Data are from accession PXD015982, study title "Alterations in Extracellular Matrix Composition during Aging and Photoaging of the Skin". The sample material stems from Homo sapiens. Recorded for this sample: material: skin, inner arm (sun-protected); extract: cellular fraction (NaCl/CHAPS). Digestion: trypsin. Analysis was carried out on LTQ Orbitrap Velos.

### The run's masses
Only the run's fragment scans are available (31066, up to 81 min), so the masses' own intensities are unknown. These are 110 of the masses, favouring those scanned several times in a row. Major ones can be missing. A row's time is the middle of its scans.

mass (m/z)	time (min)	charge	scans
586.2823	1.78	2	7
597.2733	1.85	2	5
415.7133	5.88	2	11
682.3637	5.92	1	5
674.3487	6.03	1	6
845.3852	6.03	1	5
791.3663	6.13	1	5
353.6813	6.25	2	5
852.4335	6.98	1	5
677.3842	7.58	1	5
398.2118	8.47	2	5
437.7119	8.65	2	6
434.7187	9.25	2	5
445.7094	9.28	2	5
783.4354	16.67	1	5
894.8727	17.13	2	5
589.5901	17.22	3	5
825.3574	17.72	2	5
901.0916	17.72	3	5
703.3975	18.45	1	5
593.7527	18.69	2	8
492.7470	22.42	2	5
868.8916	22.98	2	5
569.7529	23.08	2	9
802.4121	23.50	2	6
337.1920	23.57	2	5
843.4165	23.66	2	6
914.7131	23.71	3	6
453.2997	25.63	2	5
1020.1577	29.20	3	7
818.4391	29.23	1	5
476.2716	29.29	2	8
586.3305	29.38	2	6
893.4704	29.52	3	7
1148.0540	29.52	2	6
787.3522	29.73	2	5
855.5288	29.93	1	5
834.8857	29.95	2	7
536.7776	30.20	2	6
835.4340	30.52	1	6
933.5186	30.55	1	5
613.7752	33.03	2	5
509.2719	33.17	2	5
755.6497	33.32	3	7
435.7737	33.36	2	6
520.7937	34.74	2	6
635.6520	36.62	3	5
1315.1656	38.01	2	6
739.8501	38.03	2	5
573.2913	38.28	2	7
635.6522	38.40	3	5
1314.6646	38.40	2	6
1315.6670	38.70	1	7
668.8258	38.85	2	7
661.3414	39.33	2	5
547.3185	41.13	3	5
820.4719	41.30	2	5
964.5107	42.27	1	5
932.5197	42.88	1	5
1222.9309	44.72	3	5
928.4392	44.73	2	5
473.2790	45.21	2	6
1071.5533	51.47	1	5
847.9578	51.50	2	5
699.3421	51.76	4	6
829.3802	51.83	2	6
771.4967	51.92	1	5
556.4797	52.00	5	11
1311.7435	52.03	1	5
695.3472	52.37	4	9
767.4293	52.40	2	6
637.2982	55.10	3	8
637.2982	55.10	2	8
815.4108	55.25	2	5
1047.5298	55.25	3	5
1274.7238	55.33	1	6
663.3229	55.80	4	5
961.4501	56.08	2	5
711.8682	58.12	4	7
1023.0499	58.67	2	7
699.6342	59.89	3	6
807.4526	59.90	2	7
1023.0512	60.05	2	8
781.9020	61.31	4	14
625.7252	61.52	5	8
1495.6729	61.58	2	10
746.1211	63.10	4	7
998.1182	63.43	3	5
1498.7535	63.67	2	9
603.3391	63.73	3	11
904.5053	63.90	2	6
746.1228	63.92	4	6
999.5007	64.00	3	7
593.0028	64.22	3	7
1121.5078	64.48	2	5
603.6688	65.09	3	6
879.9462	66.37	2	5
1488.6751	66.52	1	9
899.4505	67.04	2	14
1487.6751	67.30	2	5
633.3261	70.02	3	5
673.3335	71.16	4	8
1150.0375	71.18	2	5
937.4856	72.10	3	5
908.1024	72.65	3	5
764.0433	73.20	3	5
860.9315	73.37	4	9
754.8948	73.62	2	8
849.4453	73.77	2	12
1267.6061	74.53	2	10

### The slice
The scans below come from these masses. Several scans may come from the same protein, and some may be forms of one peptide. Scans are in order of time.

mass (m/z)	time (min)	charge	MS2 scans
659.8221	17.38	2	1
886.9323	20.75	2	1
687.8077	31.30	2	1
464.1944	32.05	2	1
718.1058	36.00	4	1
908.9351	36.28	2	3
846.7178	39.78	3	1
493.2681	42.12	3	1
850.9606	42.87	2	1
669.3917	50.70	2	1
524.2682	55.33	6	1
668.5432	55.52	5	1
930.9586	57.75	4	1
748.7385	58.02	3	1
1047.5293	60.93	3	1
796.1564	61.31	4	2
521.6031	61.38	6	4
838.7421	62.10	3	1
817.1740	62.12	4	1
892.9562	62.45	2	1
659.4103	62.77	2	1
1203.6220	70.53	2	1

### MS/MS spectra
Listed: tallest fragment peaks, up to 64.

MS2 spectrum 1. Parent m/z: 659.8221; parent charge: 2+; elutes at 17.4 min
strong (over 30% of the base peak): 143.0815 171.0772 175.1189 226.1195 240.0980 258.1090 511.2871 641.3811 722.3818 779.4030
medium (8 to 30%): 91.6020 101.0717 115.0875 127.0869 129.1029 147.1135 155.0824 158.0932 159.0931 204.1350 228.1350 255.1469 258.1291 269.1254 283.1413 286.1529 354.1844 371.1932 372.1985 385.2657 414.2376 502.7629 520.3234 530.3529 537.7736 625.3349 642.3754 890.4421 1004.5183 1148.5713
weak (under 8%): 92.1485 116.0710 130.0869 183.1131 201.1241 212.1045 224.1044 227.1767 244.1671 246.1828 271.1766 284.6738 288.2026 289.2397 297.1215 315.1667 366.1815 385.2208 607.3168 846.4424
Top candidate: GP(ox)SGPQGPGGPP(ox)GPK
Match confidence: 0.70
Source protein: Collagen alpha-1(I) chain (COL1A1, P02452), if the peptide is right
Ion assignments: 147.1135 (y1) | 244.1671 (y2) | 414.2376 (y4) | 511.2871 (y5) | 625.3349 (y7) | 722.3818 (y8) | 779.4030 (y9) | 1004.5183 (y11) | 502.7629 (y11^2) | 1148.5713 (y13) | 171.0772 (b2) | 258.1090 (b3) | 129.1029 (y1-18) | 130.0869 (y1-17) | 890.4421 (y10-17) | 240.0980 (b3-18) | 297.1215 (b4-18) | 143.0815 (a2) | 127.0869 (GP-28 internal) | 155.0824 (GP internal) | 212.1045 (GPG internal) | 226.1195 (PQ internal) | 269.1254 (GPGG internal) | 283.1413 (GPQ internal) | 101.0717 (immonium Q)

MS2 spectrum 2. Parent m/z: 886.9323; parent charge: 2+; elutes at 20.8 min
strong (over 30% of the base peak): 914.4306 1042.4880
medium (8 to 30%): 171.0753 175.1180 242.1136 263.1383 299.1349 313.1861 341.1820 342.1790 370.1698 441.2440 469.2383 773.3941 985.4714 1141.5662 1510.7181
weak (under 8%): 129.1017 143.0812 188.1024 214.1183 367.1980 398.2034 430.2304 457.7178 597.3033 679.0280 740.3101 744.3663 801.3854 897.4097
Top candidate: no reliable match

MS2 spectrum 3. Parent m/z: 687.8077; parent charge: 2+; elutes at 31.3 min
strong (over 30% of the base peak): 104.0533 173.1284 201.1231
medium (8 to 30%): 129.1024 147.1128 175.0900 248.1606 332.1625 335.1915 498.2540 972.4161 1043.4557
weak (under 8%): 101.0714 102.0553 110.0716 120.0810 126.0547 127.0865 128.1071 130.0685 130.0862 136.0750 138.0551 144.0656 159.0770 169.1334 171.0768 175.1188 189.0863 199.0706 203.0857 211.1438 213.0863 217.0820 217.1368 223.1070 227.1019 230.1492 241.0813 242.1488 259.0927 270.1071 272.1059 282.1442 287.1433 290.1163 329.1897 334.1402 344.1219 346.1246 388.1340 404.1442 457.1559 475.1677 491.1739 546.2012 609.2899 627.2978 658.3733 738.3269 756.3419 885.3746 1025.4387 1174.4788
Top candidate: SLMASEEEYSTK
Match confidence: 0.99
Source protein: Isoform 2 of Tropomyosin beta chain (TPM2, P07951-2) (or a close relative)
Ion assignments: 147.1128 (y1) | 248.1606 (y2) | 335.1915 (y3) | 498.2540 (y4) | 627.2978 (y5) | 756.3419 (y6) | 885.3746 (y7) | 972.4161 (y8) | 1043.4557 (y9) | 1174.4788 (y10) | 201.1231 (b2) | 332.1625 (b3) | 129.1024 (y1-18) | 130.0862 (y1-17) | 230.1492 (y2-18) | 609.2899 (y5-18) | 738.3269 (y6-18) | 1025.4387 (y9-18) | 173.1284 (a2) | 159.0770 (AS internal) | 171.0768 (ST-18 internal) | 175.0900 (MA-28 internal) | 189.0863 (ST internal) | 199.0706 (SE-18 internal) | 203.0857 (MA internal) | 217.0820 (SE internal) | 241.0813 (EE-18 internal) | 259.0927 (EE internal) | 272.1059 (MAS-18 internal) | 290.1163 (MAS internal) | 346.1246 (SEE internal) | 388.1340 (EEE internal) | 475.1677 (SEEE internal) | 102.0553 (immonium E) | 104.0533 (immonium M) | 136.0750 (immonium Y)

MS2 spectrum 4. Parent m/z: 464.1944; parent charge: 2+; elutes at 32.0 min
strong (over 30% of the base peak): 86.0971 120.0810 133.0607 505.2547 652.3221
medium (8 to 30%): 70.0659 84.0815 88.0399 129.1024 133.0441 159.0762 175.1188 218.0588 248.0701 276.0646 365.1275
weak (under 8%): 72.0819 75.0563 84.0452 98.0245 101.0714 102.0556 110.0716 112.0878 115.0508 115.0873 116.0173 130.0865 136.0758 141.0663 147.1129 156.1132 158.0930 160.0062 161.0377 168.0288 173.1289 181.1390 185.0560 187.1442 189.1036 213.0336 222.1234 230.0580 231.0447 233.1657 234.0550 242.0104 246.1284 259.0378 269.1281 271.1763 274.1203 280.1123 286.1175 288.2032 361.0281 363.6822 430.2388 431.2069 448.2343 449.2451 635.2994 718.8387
Top candidate: DC(cam)FGC(cam)LR
Match confidence: 0.99
Source protein: Barrier-to-autointegration factor (BANF1, O75531)
Ion assignments: 175.1188 (y1) | 288.2032 (y2) | 448.2343 (y3) | 505.2547 (y4) | 652.3221 (y5) | 276.0646 (b2) | 158.0930 (y1-17) | 271.1763 (y2-17) | 431.2069 (y3-17) | 635.2994 (y5-17) | 88.0399 (a1) | 248.0701 (a2) | 218.0588 (GC(cam) internal) | 246.1284 (C(cam)L-28 internal) | 274.1203 (C(cam)L internal) | 365.1275 (C(cam)FG internal) | 86.0971 (immonium L/I) | 112.0878 (immonium R-17) | 120.0810 (immonium F) | 133.0441 (immonium C(cam))

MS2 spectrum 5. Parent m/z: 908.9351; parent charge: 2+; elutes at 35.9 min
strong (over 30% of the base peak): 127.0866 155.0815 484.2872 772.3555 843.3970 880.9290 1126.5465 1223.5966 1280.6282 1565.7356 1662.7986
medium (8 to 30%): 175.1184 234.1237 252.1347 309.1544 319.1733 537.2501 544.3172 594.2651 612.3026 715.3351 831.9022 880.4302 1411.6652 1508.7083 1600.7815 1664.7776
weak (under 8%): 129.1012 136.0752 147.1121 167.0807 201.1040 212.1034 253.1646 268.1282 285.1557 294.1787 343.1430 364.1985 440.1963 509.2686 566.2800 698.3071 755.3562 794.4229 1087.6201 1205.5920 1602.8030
Top candidate: GPPGPMGPP(ox)GLAGPP(ox)GESGR
Match confidence: 0.70
Source protein: Collagen alpha-1(I) chain (COL1A1, P02452), if the peptide is right
Ion assignments: 175.1184 (y1) | 319.1733 (y3) | 715.3351 (y7) | 772.3555 (y8) | 843.3970 (y9) | 1126.5465 (y12) | 1223.5966 (y13) | 612.3026 (y13^2) | 1280.6282 (y14) | 1411.6652 (y15) | 1508.7083 (y16) | 1565.7356 (y17) | 1662.7986 (y18) | 831.9022 (y18^2) | 880.4302 (y19^2) | 155.0815 (b2) | 252.1347 (b3) | 309.1544 (b4) | 537.2501 (b6) | 594.2651 (b7) | 698.3071 (y7-17) | 1205.5920 (y13-18) | 234.1237 (b3-18) | 127.0866 (a2) | 268.1282 (GPP(ox) internal) | 343.1430 (GPMG internal) | 440.1963 (PGPMG internal) | 509.2686 (PP(ox)GLAG internal) | 880.9290 (y19^2 M+1)

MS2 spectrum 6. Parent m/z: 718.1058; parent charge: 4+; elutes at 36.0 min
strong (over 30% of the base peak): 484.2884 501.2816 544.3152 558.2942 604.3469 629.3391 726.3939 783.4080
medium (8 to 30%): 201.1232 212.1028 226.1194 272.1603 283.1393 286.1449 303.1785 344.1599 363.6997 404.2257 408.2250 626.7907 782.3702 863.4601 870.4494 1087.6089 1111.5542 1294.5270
Top candidate: GLTGPIGPP(ox)GPAGAP(ox)GDKGESGPSGPAGPTGAR
Match confidence: 0.30
Source protein: Collagen alpha-1(I) chain (COL1A1, P02452), if the peptide is right
Ion assignments: 303.1785 (y3) | 404.2257 (y4) | 501.2816 (y5) | 558.2942 (y6) | 629.3391 (y7) | 726.3939 (y8) | 363.6997 (y8^2) | 783.4080 (y9) | 870.4494 (y10) | 1111.5542 (y13) | 272.1603 (b3) | 863.4601 (b10) | 408.2250 (b5-18) | 226.1194 (GPA internal) | 283.1393 (GPAG internal)

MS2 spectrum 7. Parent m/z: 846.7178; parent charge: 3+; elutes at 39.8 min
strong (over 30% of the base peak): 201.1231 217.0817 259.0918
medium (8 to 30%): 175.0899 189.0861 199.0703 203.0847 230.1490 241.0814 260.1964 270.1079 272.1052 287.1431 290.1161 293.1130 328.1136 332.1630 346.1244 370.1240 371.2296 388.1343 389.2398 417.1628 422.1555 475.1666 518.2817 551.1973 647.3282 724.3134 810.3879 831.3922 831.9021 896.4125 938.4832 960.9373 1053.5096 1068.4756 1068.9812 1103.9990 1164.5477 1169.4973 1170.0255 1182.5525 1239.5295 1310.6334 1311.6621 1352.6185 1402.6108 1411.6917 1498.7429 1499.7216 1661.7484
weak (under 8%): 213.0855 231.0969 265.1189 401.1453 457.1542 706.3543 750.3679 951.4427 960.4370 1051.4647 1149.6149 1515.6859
Compared with scan 3, the neutral mass is about 1163.53 Da heavier. Recurring here: that scan's b2 and b3. Moved by the same mass: that scan's y1 to 1310.6334 (y10 here), y2 to 1411.6917 (y11 here), y3 to 1498.7429 (y12 here).
Top candidate: SLMASEEEYSTKEDKYEEEIK
Match confidence: 0.99
Source protein: Isoform 2 of Tropomyosin beta chain (TPM2, P07951-2) (or a close relative)
Ion assignments: 260.1964 (y2) | 389.2398 (y3) | 518.2817 (y4) | 647.3282 (y5) | 810.3879 (y6) | 938.4832 (y7) | 1053.5096 (y8) | 1182.5525 (y9) | 1310.6334 (y10) | 1411.6917 (y11) | 706.3543 (y11^2) | 1498.7429 (y12) | 831.3922 (y13^2) | 960.4370 (y15^2) | 1068.4756 (y17^2) | 1103.9990 (y18^2) | 201.1231 (b2) | 332.1630 (b3) | 371.2296 (y3-18) | 1164.5477 (y9-18) | 951.4427 (y15-18^2) | 175.0899 (MA-28 internal) | 189.0861 (ST internal) | 199.0703 (SE-18 internal) | 203.0847 (MA internal) | 217.0817 (SE internal) | 230.1490 (TK internal) | 231.0969 (EE-28 internal) | 241.0814 (EE-18 internal) | 259.0918 (EE internal) | 265.1189 (EY-28 internal) | 272.1052 (MAS-18 internal) | 290.1161 (MAS internal) | 293.1130 (EY internal) | 328.1136 (SEE-18 internal) | 346.1244 (SEE internal) | 370.1240 (EEE-18 internal) | 388.1343 (EEE internal) | 417.1628 (ASEE internal) | 422.1555 (EEY internal) | 475.1666 (SEEE internal) | 551.1973 (EEEY internal) | 1068.9812 (y17^2 M+1)

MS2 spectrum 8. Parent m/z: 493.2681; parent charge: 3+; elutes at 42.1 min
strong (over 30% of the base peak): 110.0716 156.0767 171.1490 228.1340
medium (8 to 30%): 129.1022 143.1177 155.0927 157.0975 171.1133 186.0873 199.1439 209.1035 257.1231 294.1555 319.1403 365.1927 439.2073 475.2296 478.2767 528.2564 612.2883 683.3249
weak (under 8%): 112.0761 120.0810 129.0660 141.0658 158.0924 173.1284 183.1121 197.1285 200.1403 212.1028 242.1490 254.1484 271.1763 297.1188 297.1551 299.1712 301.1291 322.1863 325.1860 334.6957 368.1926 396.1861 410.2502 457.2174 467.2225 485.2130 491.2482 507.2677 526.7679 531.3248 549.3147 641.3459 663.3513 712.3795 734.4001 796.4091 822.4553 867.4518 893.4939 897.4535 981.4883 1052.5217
Top candidate: VVAGVANALAHRYH
Match confidence: 0.90
Source protein: Hemoglobin subunit beta (HBB, P02070, Bos taurus) (or a close relative), a common contaminant
Ion assignments: 156.0767 (y1) | 319.1403 (y2) | 475.2296 (y3) | 612.2883 (y4) | 683.3249 (y5) | 796.4091 (y6) | 867.4518 (y7) | 981.4883 (y8) | 491.2482 (y8^2) | 1052.5217 (y9) | 526.7679 (y9^2) | 199.1439 (b2) | 171.1490 (a2) | 129.0660 (AG internal) | 257.1231 (ANA internal) | 322.1863 (LAH internal) | 110.0716 (immonium H)

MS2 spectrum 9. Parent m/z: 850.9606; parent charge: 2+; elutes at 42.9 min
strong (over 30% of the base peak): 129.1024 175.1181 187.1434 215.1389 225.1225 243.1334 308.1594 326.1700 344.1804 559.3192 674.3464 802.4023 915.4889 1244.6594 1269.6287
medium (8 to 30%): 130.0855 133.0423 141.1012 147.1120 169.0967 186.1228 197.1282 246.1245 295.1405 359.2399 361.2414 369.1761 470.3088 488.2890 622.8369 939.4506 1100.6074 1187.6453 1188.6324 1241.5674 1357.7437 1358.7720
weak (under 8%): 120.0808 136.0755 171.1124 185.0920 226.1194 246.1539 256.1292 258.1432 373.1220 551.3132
Top candidate: ELTIGSK(cam)LQDAEIAR
Match confidence: 0.90
Source protein: Protein S100-A6 (S100A6, P06703)
Ion assignments: 175.1181 (y1) | 246.1539 (y2) | 359.2399 (y3) | 488.2890 (y4) | 559.3192 (y5) | 674.3464 (y6) | 802.4023 (y7) | 915.4889 (y8) | 1100.6074 (y9) | 1187.6453 (y10) | 1244.6594 (y11) | 622.8369 (y11^2) | 1357.7437 (y12) | 243.1334 (b2) | 344.1804 (b3) | 225.1225 (b2-18) | 326.1700 (b3-18) | 215.1389 (a2) | 171.1124 (IG internal) | 258.1432 (IGS internal)

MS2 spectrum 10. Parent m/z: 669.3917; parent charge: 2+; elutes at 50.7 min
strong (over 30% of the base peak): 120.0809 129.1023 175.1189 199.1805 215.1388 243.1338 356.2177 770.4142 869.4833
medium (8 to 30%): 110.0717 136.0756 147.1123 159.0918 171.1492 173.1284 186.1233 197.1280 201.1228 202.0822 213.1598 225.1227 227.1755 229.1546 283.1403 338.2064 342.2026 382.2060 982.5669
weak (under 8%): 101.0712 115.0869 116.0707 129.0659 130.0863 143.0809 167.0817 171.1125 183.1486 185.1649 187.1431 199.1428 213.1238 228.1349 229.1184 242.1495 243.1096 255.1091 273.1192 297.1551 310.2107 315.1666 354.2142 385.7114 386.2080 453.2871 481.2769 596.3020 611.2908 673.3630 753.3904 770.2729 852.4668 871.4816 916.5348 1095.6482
Top candidate: ELLIVPGQVVDR
Match confidence: 0.99
Source protein: Polyunsaturated fatty acid lipoxygenase ALOX15B (ALOX15B, O15296)
Ion assignments: 175.1189 (y1) | 673.3630 (y6) | 770.4142 (y7) | 385.7114 (y7^2) | 869.4833 (y8) | 982.5669 (y9) | 1095.6482 (y10) | 243.1338 (b2) | 356.2177 (b3) | 273.1192 (y2-17) | 753.3904 (y7-17) | 225.1227 (b2-18) | 338.2064 (b3-18) | 215.1388 (a2) | 171.1492 (VV-28 internal) | 185.1649 (IV-28 internal) | 197.1280 (VP internal) | 199.1428 (VV internal) | 199.1805 (LL-28 internal) | 213.1598 (IV internal) | 227.1755 (LL internal) | 228.1349 (QV internal) | 283.1403 (PGQ internal) | 310.2107 (IVP internal) | 382.2060 (VPGQ internal) | 481.2769 (PGQVV internal) | 596.3020 (PGQVVD internal) | 101.0712 (immonium Q)

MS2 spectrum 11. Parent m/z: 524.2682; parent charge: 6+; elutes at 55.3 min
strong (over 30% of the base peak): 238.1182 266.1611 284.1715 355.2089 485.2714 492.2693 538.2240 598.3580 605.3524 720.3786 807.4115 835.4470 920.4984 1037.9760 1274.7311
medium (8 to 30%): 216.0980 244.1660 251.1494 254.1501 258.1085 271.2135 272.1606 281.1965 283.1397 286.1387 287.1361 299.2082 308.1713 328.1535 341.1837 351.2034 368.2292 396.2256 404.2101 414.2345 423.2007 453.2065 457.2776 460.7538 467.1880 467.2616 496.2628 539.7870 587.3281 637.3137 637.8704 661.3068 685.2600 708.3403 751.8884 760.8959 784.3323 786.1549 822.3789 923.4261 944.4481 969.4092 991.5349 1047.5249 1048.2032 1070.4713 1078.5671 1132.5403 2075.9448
Top candidate: KVADALTNAVAHVDDM(ox)PNALSALSDLHAHK
Match confidence: 0.90
Source protein: Hemoglobin subunit alpha (HBA1, P69905) (or a close relative)
Ion assignments: 284.1715 (y2) | 355.2089 (y3) | 492.2693 (y4) | 605.3524 (y5) | 720.3786 (y6) | 807.4115 (y7) | 404.2101 (y7^2) | 920.4984 (y8) | 460.7538 (y8^2) | 991.5349 (y9) | 1078.5671 (y10) | 539.7870 (y10^2) | 299.2082 (b3) | 414.2345 (b4) | 485.2714 (b5) | 598.3580 (b6) | 760.8959 (b15^2) | 266.1611 (y2-18) | 281.1965 (b3-18) | 396.2256 (b4-18) | 467.2616 (b5-18) | 587.3281 (b12-18^2) | 751.8884 (b15-18^2) | 271.2135 (a3) | 457.2776 (a5) | 216.0980 (TN internal) | 251.1494 (LH internal) | 254.1501 (ALS-18 internal) | 258.1085 (ADA internal) | 272.1606 (ALS internal) | 283.1397 (PNA internal) | 286.1387 (VAD internal) | 287.1361 (TNA internal) | 308.1713 (VAH internal) | 423.2007 (AHVD internal) | 453.2065 (SDLH internal) | 467.1880 (HVDD internal)

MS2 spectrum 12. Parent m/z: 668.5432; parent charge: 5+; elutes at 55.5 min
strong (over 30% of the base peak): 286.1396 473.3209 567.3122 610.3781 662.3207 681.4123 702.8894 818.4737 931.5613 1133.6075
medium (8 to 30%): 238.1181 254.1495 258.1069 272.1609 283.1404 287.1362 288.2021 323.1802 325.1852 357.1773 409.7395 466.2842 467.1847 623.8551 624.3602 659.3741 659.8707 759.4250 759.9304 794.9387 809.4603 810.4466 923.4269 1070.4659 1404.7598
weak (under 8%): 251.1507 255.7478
Top candidate: VADALTNAVAHVDDM(ox)PNALSALSDLHAHK(cam)LR
Match confidence: 0.20
Alternative assignments: VADALTNAVAHVDDMP(ox)NALSALSDLHAHK(cam)LR (0.10)
Source protein: Hemoglobin subunit alpha (HBA1, P69905) (or a close relative), if the peptide is right
Ion assignments (best match): 288.2021 (y2) | 473.3209 (y3) | 610.3781 (y4) | 681.4123 (y5) | 818.4737 (y6) | 409.7395 (y6^2) | 931.5613 (y7) | 466.2842 (y7^2) | 1133.6075 (y9) | 567.3122 (y9^2) | 623.8551 (y10^2) | 659.3741 (y11^2) | 1404.7598 (y12) | 702.8894 (y12^2) | 759.4250 (y13^2) | 794.9387 (y14^2) | 286.1396 (b3) | 357.1773 (b4) | 251.1507 (LH internal) | 254.1495 (ALS-18 internal) | 258.1069 (ADA internal) | 272.1609 (ALS internal) | 283.1404 (PNA internal) | 287.1362 (TNA internal) | 323.1802 (HK(cam) internal) | 467.1847 (HVDD internal) | 624.3602 (y10^2 M+1) | 759.9304 (y13^2 M+1)

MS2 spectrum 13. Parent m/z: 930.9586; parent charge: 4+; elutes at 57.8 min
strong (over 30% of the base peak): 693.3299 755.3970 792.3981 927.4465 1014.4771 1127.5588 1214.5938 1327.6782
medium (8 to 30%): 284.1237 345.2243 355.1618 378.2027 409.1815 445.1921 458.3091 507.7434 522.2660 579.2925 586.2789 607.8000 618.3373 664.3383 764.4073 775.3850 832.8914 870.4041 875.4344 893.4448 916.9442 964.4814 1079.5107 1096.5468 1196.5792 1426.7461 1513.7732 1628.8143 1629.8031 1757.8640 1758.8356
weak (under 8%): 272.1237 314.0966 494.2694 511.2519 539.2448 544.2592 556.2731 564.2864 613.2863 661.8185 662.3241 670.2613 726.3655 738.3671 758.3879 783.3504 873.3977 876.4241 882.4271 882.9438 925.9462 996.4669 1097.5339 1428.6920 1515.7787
Top candidate: HVGDLGNVTADKDGVADVSIEDSVISLSGDHC(cam)IIGR
Match confidence: 0.99
Source protein: Superoxide dismutase [Cu-Zn] (SOD1, P00441)
Ion assignments: 345.2243 (y3) | 458.3091 (y4) | 618.3373 (y5) | 755.3970 (y6) | 378.2027 (y6^2) | 927.4465 (y8) | 1014.4771 (y9) | 507.7434 (y9^2) | 1127.5588 (y10) | 564.2864 (y10^2) | 1214.5938 (y11) | 607.8000 (y11^2) | 1327.6782 (y12) | 664.3383 (y12^2) | 1426.7461 (y13) | 1513.7732 (y14) | 1628.8143 (y15) | 1757.8640 (y16) | 409.1815 (b4) | 522.2660 (b5) | 579.2925 (b6) | 693.3299 (b7) | 792.3981 (b8) | 893.4448 (b9) | 964.4814 (b10) | 1079.5107 (b11) | 661.8185 (b13^2) | 775.3850 (b16^2) | 832.8914 (b17^2) | 882.4271 (b18^2) | 925.9462 (b19^2) | 738.3671 (y6-17) | 996.4669 (y9-18) | 1196.5792 (y11-18) | 875.4344 (b9-18) | 876.4241 (b9-17) | 916.9442 (b19-18^2) | 494.2694 (a5) | 764.4073 (a8) | 272.1237 (VGD internal) | 445.1921 (SIED internal) | 662.3241 (b13^2 M+1)

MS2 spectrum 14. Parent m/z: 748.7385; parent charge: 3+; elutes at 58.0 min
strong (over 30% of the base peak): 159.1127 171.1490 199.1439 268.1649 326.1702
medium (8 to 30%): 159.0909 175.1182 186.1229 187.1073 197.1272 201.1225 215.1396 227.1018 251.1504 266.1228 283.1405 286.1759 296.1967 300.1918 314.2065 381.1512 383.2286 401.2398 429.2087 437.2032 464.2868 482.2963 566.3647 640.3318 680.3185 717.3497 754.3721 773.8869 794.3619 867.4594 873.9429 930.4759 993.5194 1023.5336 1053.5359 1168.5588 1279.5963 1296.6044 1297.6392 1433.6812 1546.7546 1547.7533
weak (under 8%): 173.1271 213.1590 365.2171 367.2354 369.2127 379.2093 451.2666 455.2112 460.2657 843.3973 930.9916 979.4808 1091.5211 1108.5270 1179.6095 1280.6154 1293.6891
Top candidate: unassigned

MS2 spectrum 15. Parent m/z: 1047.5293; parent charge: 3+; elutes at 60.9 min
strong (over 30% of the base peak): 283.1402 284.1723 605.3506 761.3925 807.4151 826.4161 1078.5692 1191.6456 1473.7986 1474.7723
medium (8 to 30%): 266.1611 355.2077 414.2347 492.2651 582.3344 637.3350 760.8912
Same neutral mass as scan 11, at another charge, but 6 min later. The peaks in common include scan 11's b4, b15^2, y2, y3, y4, y5, y7 and y10.
Top candidate: KVADALTNAVAHVDDM(ox)PNALSALSDLHAHK
Match confidence: 0.90
Source protein: Hemoglobin subunit alpha (HBA1, P69905) (or a close relative)
Ion assignments: 284.1723 (y2) | 355.2077 (y3) | 492.2651 (y4) | 605.3506 (y5) | 807.4151 (y7) | 1078.5692 (y10) | 1473.7986 (y14) | 414.2347 (b4) | 1191.6456 (b12) | 760.8912 (b15^2) | 266.1611 (y2-18) | 283.1402 (PNA internal) | 761.3925 (b15^2 M+1)

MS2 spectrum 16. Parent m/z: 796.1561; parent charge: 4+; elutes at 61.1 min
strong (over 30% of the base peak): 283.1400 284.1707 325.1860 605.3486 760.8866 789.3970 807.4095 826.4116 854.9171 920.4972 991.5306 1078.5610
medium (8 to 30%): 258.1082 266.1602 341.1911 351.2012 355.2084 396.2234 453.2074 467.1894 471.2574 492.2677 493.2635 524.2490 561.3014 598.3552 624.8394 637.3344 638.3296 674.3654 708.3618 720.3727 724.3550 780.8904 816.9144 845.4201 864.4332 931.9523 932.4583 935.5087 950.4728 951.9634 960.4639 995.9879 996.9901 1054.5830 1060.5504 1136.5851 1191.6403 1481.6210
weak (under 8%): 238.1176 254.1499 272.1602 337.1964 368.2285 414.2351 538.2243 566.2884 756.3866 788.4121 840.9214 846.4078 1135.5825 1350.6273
Top candidate: unassigned

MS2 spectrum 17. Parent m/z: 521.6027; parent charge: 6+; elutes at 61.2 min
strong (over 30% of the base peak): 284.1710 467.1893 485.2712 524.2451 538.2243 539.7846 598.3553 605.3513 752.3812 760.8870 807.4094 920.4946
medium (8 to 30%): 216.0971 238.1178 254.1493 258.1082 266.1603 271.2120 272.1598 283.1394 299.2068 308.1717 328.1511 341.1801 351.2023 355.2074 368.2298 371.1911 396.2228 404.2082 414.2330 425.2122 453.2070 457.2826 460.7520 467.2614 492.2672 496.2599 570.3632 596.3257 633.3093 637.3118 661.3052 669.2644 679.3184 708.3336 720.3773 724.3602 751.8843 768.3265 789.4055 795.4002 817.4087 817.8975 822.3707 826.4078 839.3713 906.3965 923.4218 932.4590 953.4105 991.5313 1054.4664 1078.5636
Against scan 11, the neutral mass is about 15.99 Da lighter. Recurring here: scan 11's y6, y7, y7^2, y8, y8^2, y9, y10 and y10^2.
Top candidate: KVADALTNAVAHVDDMPNALSALSDLHAHK
Match confidence: 0.99
Source protein: Hemoglobin subunit alpha (HBA1, P69905) (or a close relative)
Ion assignments: 284.1710 (y2) | 355.2074 (y3) | 492.2672 (y4) | 605.3513 (y5) | 720.3773 (y6) | 807.4094 (y7) | 404.2082 (y7^2) | 920.4946 (y8) | 460.7520 (y8^2) | 991.5313 (y9) | 1078.5636 (y10) | 539.7846 (y10^2) | 299.2068 (b3) | 414.2330 (b4) | 485.2712 (b5) | 598.3553 (b6) | 596.3257 (b12^2) | 760.8870 (b15^2) | 826.4078 (b16^2) | 266.1603 (y2-18) | 789.4055 (y7-18) | 396.2228 (b4-18) | 467.2614 (b5-18) | 751.8843 (b15-18^2) | 752.3812 (b15-17^2) | 817.4087 (b16-18^2) | 817.8975 (b16-17^2) | 271.2120 (a3) | 570.3632 (a6) | 216.0971 (TN internal) | 254.1493 (ALS-18 internal) | 258.1082 (ADA internal) | 272.1598 (ALS internal) | 283.1394 (PNA internal) | 308.1717 (VAH internal) | 371.1911 (ADAL internal) | 453.2070 (SDLH internal) | 467.1893 (HVDD internal)

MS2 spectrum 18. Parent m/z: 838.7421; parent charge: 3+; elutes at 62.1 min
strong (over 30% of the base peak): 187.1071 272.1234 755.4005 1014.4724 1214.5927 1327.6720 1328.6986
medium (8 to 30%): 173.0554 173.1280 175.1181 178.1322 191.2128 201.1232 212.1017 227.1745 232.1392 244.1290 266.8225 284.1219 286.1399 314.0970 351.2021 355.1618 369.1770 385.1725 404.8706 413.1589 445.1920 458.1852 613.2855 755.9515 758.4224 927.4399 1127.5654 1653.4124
Relative to scan 13, this peptide measures about 1206.60 Da lighter. The peaks in common include that scan's y6, y8, y9, y10, y11 and y12.
Top candidate: DGVADVSIEDSVISLSGDHC(cam)IIGR
Match confidence: 0.90
Source protein: Superoxide dismutase [Cu-Zn] (SOD1, P00441)
Ion assignments: 175.1181 (y1) | 232.1392 (y2) | 755.4005 (y6) | 927.4399 (y8) | 1014.4724 (y9) | 1127.5654 (y10) | 1214.5927 (y11) | 1327.6720 (y12) | 173.0554 (b2) | 272.1234 (b3) | 458.1852 (b5) | 244.1290 (a3) | 173.1280 (SI-28 internal) | 187.1071 (VS internal) | 201.1232 (SI internal) | 227.1745 (II internal) | 286.1399 (VAD internal) | 445.1920 (SIED internal)

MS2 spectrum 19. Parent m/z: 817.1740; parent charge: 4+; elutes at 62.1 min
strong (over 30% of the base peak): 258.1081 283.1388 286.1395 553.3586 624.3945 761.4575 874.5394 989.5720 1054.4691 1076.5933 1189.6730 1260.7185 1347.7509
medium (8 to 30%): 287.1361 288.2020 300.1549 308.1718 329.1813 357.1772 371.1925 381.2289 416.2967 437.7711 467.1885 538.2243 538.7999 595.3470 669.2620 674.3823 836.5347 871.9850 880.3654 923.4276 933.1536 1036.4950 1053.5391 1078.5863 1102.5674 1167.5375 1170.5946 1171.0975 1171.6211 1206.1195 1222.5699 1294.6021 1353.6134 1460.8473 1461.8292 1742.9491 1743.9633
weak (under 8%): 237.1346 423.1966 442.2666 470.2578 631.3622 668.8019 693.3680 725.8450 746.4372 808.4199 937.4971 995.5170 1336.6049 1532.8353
Top candidate: VADALTNAVAHVDDMPNALSALSDLHAHKLR
Match confidence: 0.99
Source protein: Hemoglobin subunit alpha (HBA1, P69905) (or a close relative)
Ion assignments: 288.2020 (y2) | 416.2967 (y3) | 553.3586 (y4) | 624.3945 (y5) | 761.4575 (y6) | 381.2289 (y6^2) | 874.5394 (y7) | 437.7711 (y7^2) | 989.5720 (y8) | 1076.5933 (y9) | 538.7999 (y9^2) | 1189.6730 (y10) | 595.3470 (y10^2) | 1260.7185 (y11) | 1347.7509 (y12) | 674.3823 (y12^2) | 1460.8473 (y13) | 1742.9491 (y16) | 871.9850 (y16^2) | 937.4971 (y17^2) | 1170.5946 (y21^2) | 1206.1195 (y22^2) | 286.1395 (b3) | 357.1772 (b4) | 470.2578 (b5) | 329.1813 (a4) | 442.2666 (a5) | 237.1346 (HV internal) | 258.1081 (ADA internal) | 283.1388 (PNA internal) | 287.1361 (TNA internal) | 300.1549 (DAL internal) | 308.1718 (VAH internal) | 371.1925 (ADAL internal) | 423.1966 (AHVD internal) | 467.1885 (HVDD internal) | 1171.0975 (y21^2 M+1) | 1743.9633 (y16 M+1)

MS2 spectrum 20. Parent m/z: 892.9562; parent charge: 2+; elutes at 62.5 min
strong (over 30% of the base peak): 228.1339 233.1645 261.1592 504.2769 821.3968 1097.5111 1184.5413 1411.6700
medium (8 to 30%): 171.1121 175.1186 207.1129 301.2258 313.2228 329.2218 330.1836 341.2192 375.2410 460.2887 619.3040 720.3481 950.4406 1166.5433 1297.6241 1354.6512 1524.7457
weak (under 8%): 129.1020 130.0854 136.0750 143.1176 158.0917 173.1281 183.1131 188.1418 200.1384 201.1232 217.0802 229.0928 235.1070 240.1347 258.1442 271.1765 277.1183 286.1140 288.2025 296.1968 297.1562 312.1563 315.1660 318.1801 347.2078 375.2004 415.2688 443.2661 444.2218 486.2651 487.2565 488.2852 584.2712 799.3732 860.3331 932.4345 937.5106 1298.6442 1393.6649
Top candidate: LFIGGLSFETTDESLR
Match confidence: 0.99
Source protein: Heterogeneous nuclear ribonucleoprotein A1 (HNRNPA1, P09651) (or a close relative)
Ion assignments: 175.1186 (y1) | 288.2025 (y2) | 504.2769 (y4) | 619.3040 (y5) | 720.3481 (y6) | 821.3968 (y7) | 950.4406 (y8) | 1097.5111 (y9) | 1184.5413 (y10) | 1297.6241 (y11) | 1354.6512 (y12) | 1411.6700 (y13) | 1524.7457 (y14) | 261.1592 (b2) | 488.2852 (b5) | 158.0917 (y1-17) | 271.1765 (y2-17) | 486.2651 (y4-18) | 932.4345 (y8-18) | 1393.6649 (y13-18) | 233.1645 (a2) | 460.2887 (a5) | 143.1176 (IG-28 internal) | 171.1121 (IG internal) | 173.1281 (LS-28 internal) | 183.1131 (LS-18 internal) | 201.1232 (LS internal) | 207.1129 (SF-28 internal) | 217.0802 (TD internal) | 228.1339 (IGG internal) | 235.1070 (SF internal) | 240.1347 (GLS-18 internal) | 258.1442 (GLS internal) | 277.1183 (FE internal) | 315.1660 (GGLS internal) | 318.1801 (FIG internal) | 341.2192 (IGGL internal) | 375.2004 (FIGG internal)

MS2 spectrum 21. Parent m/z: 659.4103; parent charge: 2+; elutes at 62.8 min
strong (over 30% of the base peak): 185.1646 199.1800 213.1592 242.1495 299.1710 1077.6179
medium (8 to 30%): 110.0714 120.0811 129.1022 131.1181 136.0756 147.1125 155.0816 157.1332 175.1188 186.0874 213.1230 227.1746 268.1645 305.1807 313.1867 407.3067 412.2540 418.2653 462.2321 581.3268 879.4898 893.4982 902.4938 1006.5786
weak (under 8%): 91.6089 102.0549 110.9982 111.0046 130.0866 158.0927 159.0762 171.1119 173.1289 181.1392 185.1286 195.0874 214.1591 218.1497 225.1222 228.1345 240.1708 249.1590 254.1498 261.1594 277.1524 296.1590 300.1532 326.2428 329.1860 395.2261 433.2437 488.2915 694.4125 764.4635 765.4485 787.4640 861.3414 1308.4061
Top candidate: LVLLNAIYLSAK
Match confidence: 0.99
Source protein: Plasma protease C1 inhibitor (SERPING1, P05155)
Ion assignments: 147.1125 (y1) | 218.1497 (y2) | 305.1807 (y3) | 418.2653 (y4) | 581.3268 (y5) | 694.4125 (y6) | 765.4485 (y7) | 879.4898 (y8) | 213.1592 (b2) | 326.2428 (b3) | 129.1022 (y1-18) | 130.0866 (y1-17) | 185.1646 (a2) | 299.1710 (LNA internal) | 412.2540 (LLNA internal) | 462.2321 (NAIY internal) | 136.0756 (immonium Y)

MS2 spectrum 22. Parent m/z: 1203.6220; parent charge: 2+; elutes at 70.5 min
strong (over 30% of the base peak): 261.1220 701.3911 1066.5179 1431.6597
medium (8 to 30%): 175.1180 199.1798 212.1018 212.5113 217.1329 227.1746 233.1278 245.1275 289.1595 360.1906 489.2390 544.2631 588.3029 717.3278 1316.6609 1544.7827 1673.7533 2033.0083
Top candidate: LIFPYVELDLHSYDLGIENR
Match confidence: 0.99
Source protein: Isocitrate dehydrogenase [NADP] cytoplasmic (IDH1, O75874)
Ion assignments: 175.1180 (y1) | 289.1595 (y2) | 588.3029 (y5) | 701.3911 (y6) | 1066.5179 (y9) | 1316.6609 (y11) | 1431.6597 (y12) | 1544.7827 (y13) | 2033.0083 (y17) | 227.1746 (b2) | 199.1798 (a2) | 217.1329 (FP-28 internal) | 233.1278 (PY-28 internal) | 245.1275 (FP internal) | 261.1220 (PY internal) | 360.1906 (PYV internal)

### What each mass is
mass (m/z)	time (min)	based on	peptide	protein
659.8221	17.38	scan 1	GP(ox)SGPQGPGGPP(ox)GPK (uncertain)	COL1A1, if the peptide is right
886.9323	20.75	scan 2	unlabelled	-
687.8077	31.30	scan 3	SLMASEEEYSTK	TPM2 (or a close relative)
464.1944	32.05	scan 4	DC(cam)FGC(cam)LR	BANF1
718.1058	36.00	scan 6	GLTGPIGPP(ox)GPAGAP(ox)GDKGESGPSGPAGPTGAR (only a guess)	COL1A1, if the peptide is right
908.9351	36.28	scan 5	GPPGPMGPP(ox)GLAGPP(ox)GESGR (uncertain)	COL1A1, if the peptide is right
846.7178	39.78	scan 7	SLMASEEEYSTKEDKYEEEIK	TPM2 (or a close relative)
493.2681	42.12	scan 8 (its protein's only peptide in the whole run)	VVAGVANALAHRYH	HBB of Bos taurus (or a close relative), a contaminant (rests on one peptide)
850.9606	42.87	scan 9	ELTIGSK(cam)LQDAEIAR	S100A6
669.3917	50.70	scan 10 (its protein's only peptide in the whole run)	ELLIVPGQVVDR	ALOX15B (rests on one peptide)
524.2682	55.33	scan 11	KVADALTNAVAHVDDM(ox)PNALSALSDLHAHK	HBA1 (or a close relative)
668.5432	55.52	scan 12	VADALTNAVAHVDDM(ox)PNALSALSDLHAHK(cam)LR (only a guess)	HBA1 (or a close relative), if the peptide is right
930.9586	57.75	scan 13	HVGDLGNVTADKDGVADVSIEDSVISLSGDHC(cam)IIGR	SOD1
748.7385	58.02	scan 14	unlabelled	-
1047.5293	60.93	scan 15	KVADALTNAVAHVDDM(ox)PNALSALSDLHAHK	HBA1 (or a close relative)
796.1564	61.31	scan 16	unlabelled	-
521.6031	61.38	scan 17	KVADALTNAVAHVDDMPNALSALSDLHAHK	HBA1 (or a close relative)
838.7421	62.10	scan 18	DGVADVSIEDSVISLSGDHC(cam)IIGR	SOD1
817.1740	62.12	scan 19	VADALTNAVAHVDDMPNALSALSDLHAHKLR	HBA1 (or a close relative)
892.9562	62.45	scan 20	LFIGGLSFETTDESLR	HNRNPA1 (or a close relative)
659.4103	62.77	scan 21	LVLLNAIYLSAK	SERPING1
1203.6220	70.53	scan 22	LIFPYVELDLHSYDLGIENR	IDH1

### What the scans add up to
- Scans 3 and 7: 2 peptides of Isoform 2 of Tropomyosin beta chain (TPM2, P07951-2). These scans cover residues 206-226 of its 284 residues. Each could also come from a close relative.
- Scans 11, 15, 17 and 19: 2 peptides of Hemoglobin subunit alpha (HBA1, P69905). These scans cover residues 62-93 of its 142 residues. Scan 12 may belong here too.
- Scans 13 and 18: 2 peptides of Superoxide dismutase [Cu-Zn] (SOD1, P00441). These scans cover residues 81-116 of its 154 residues.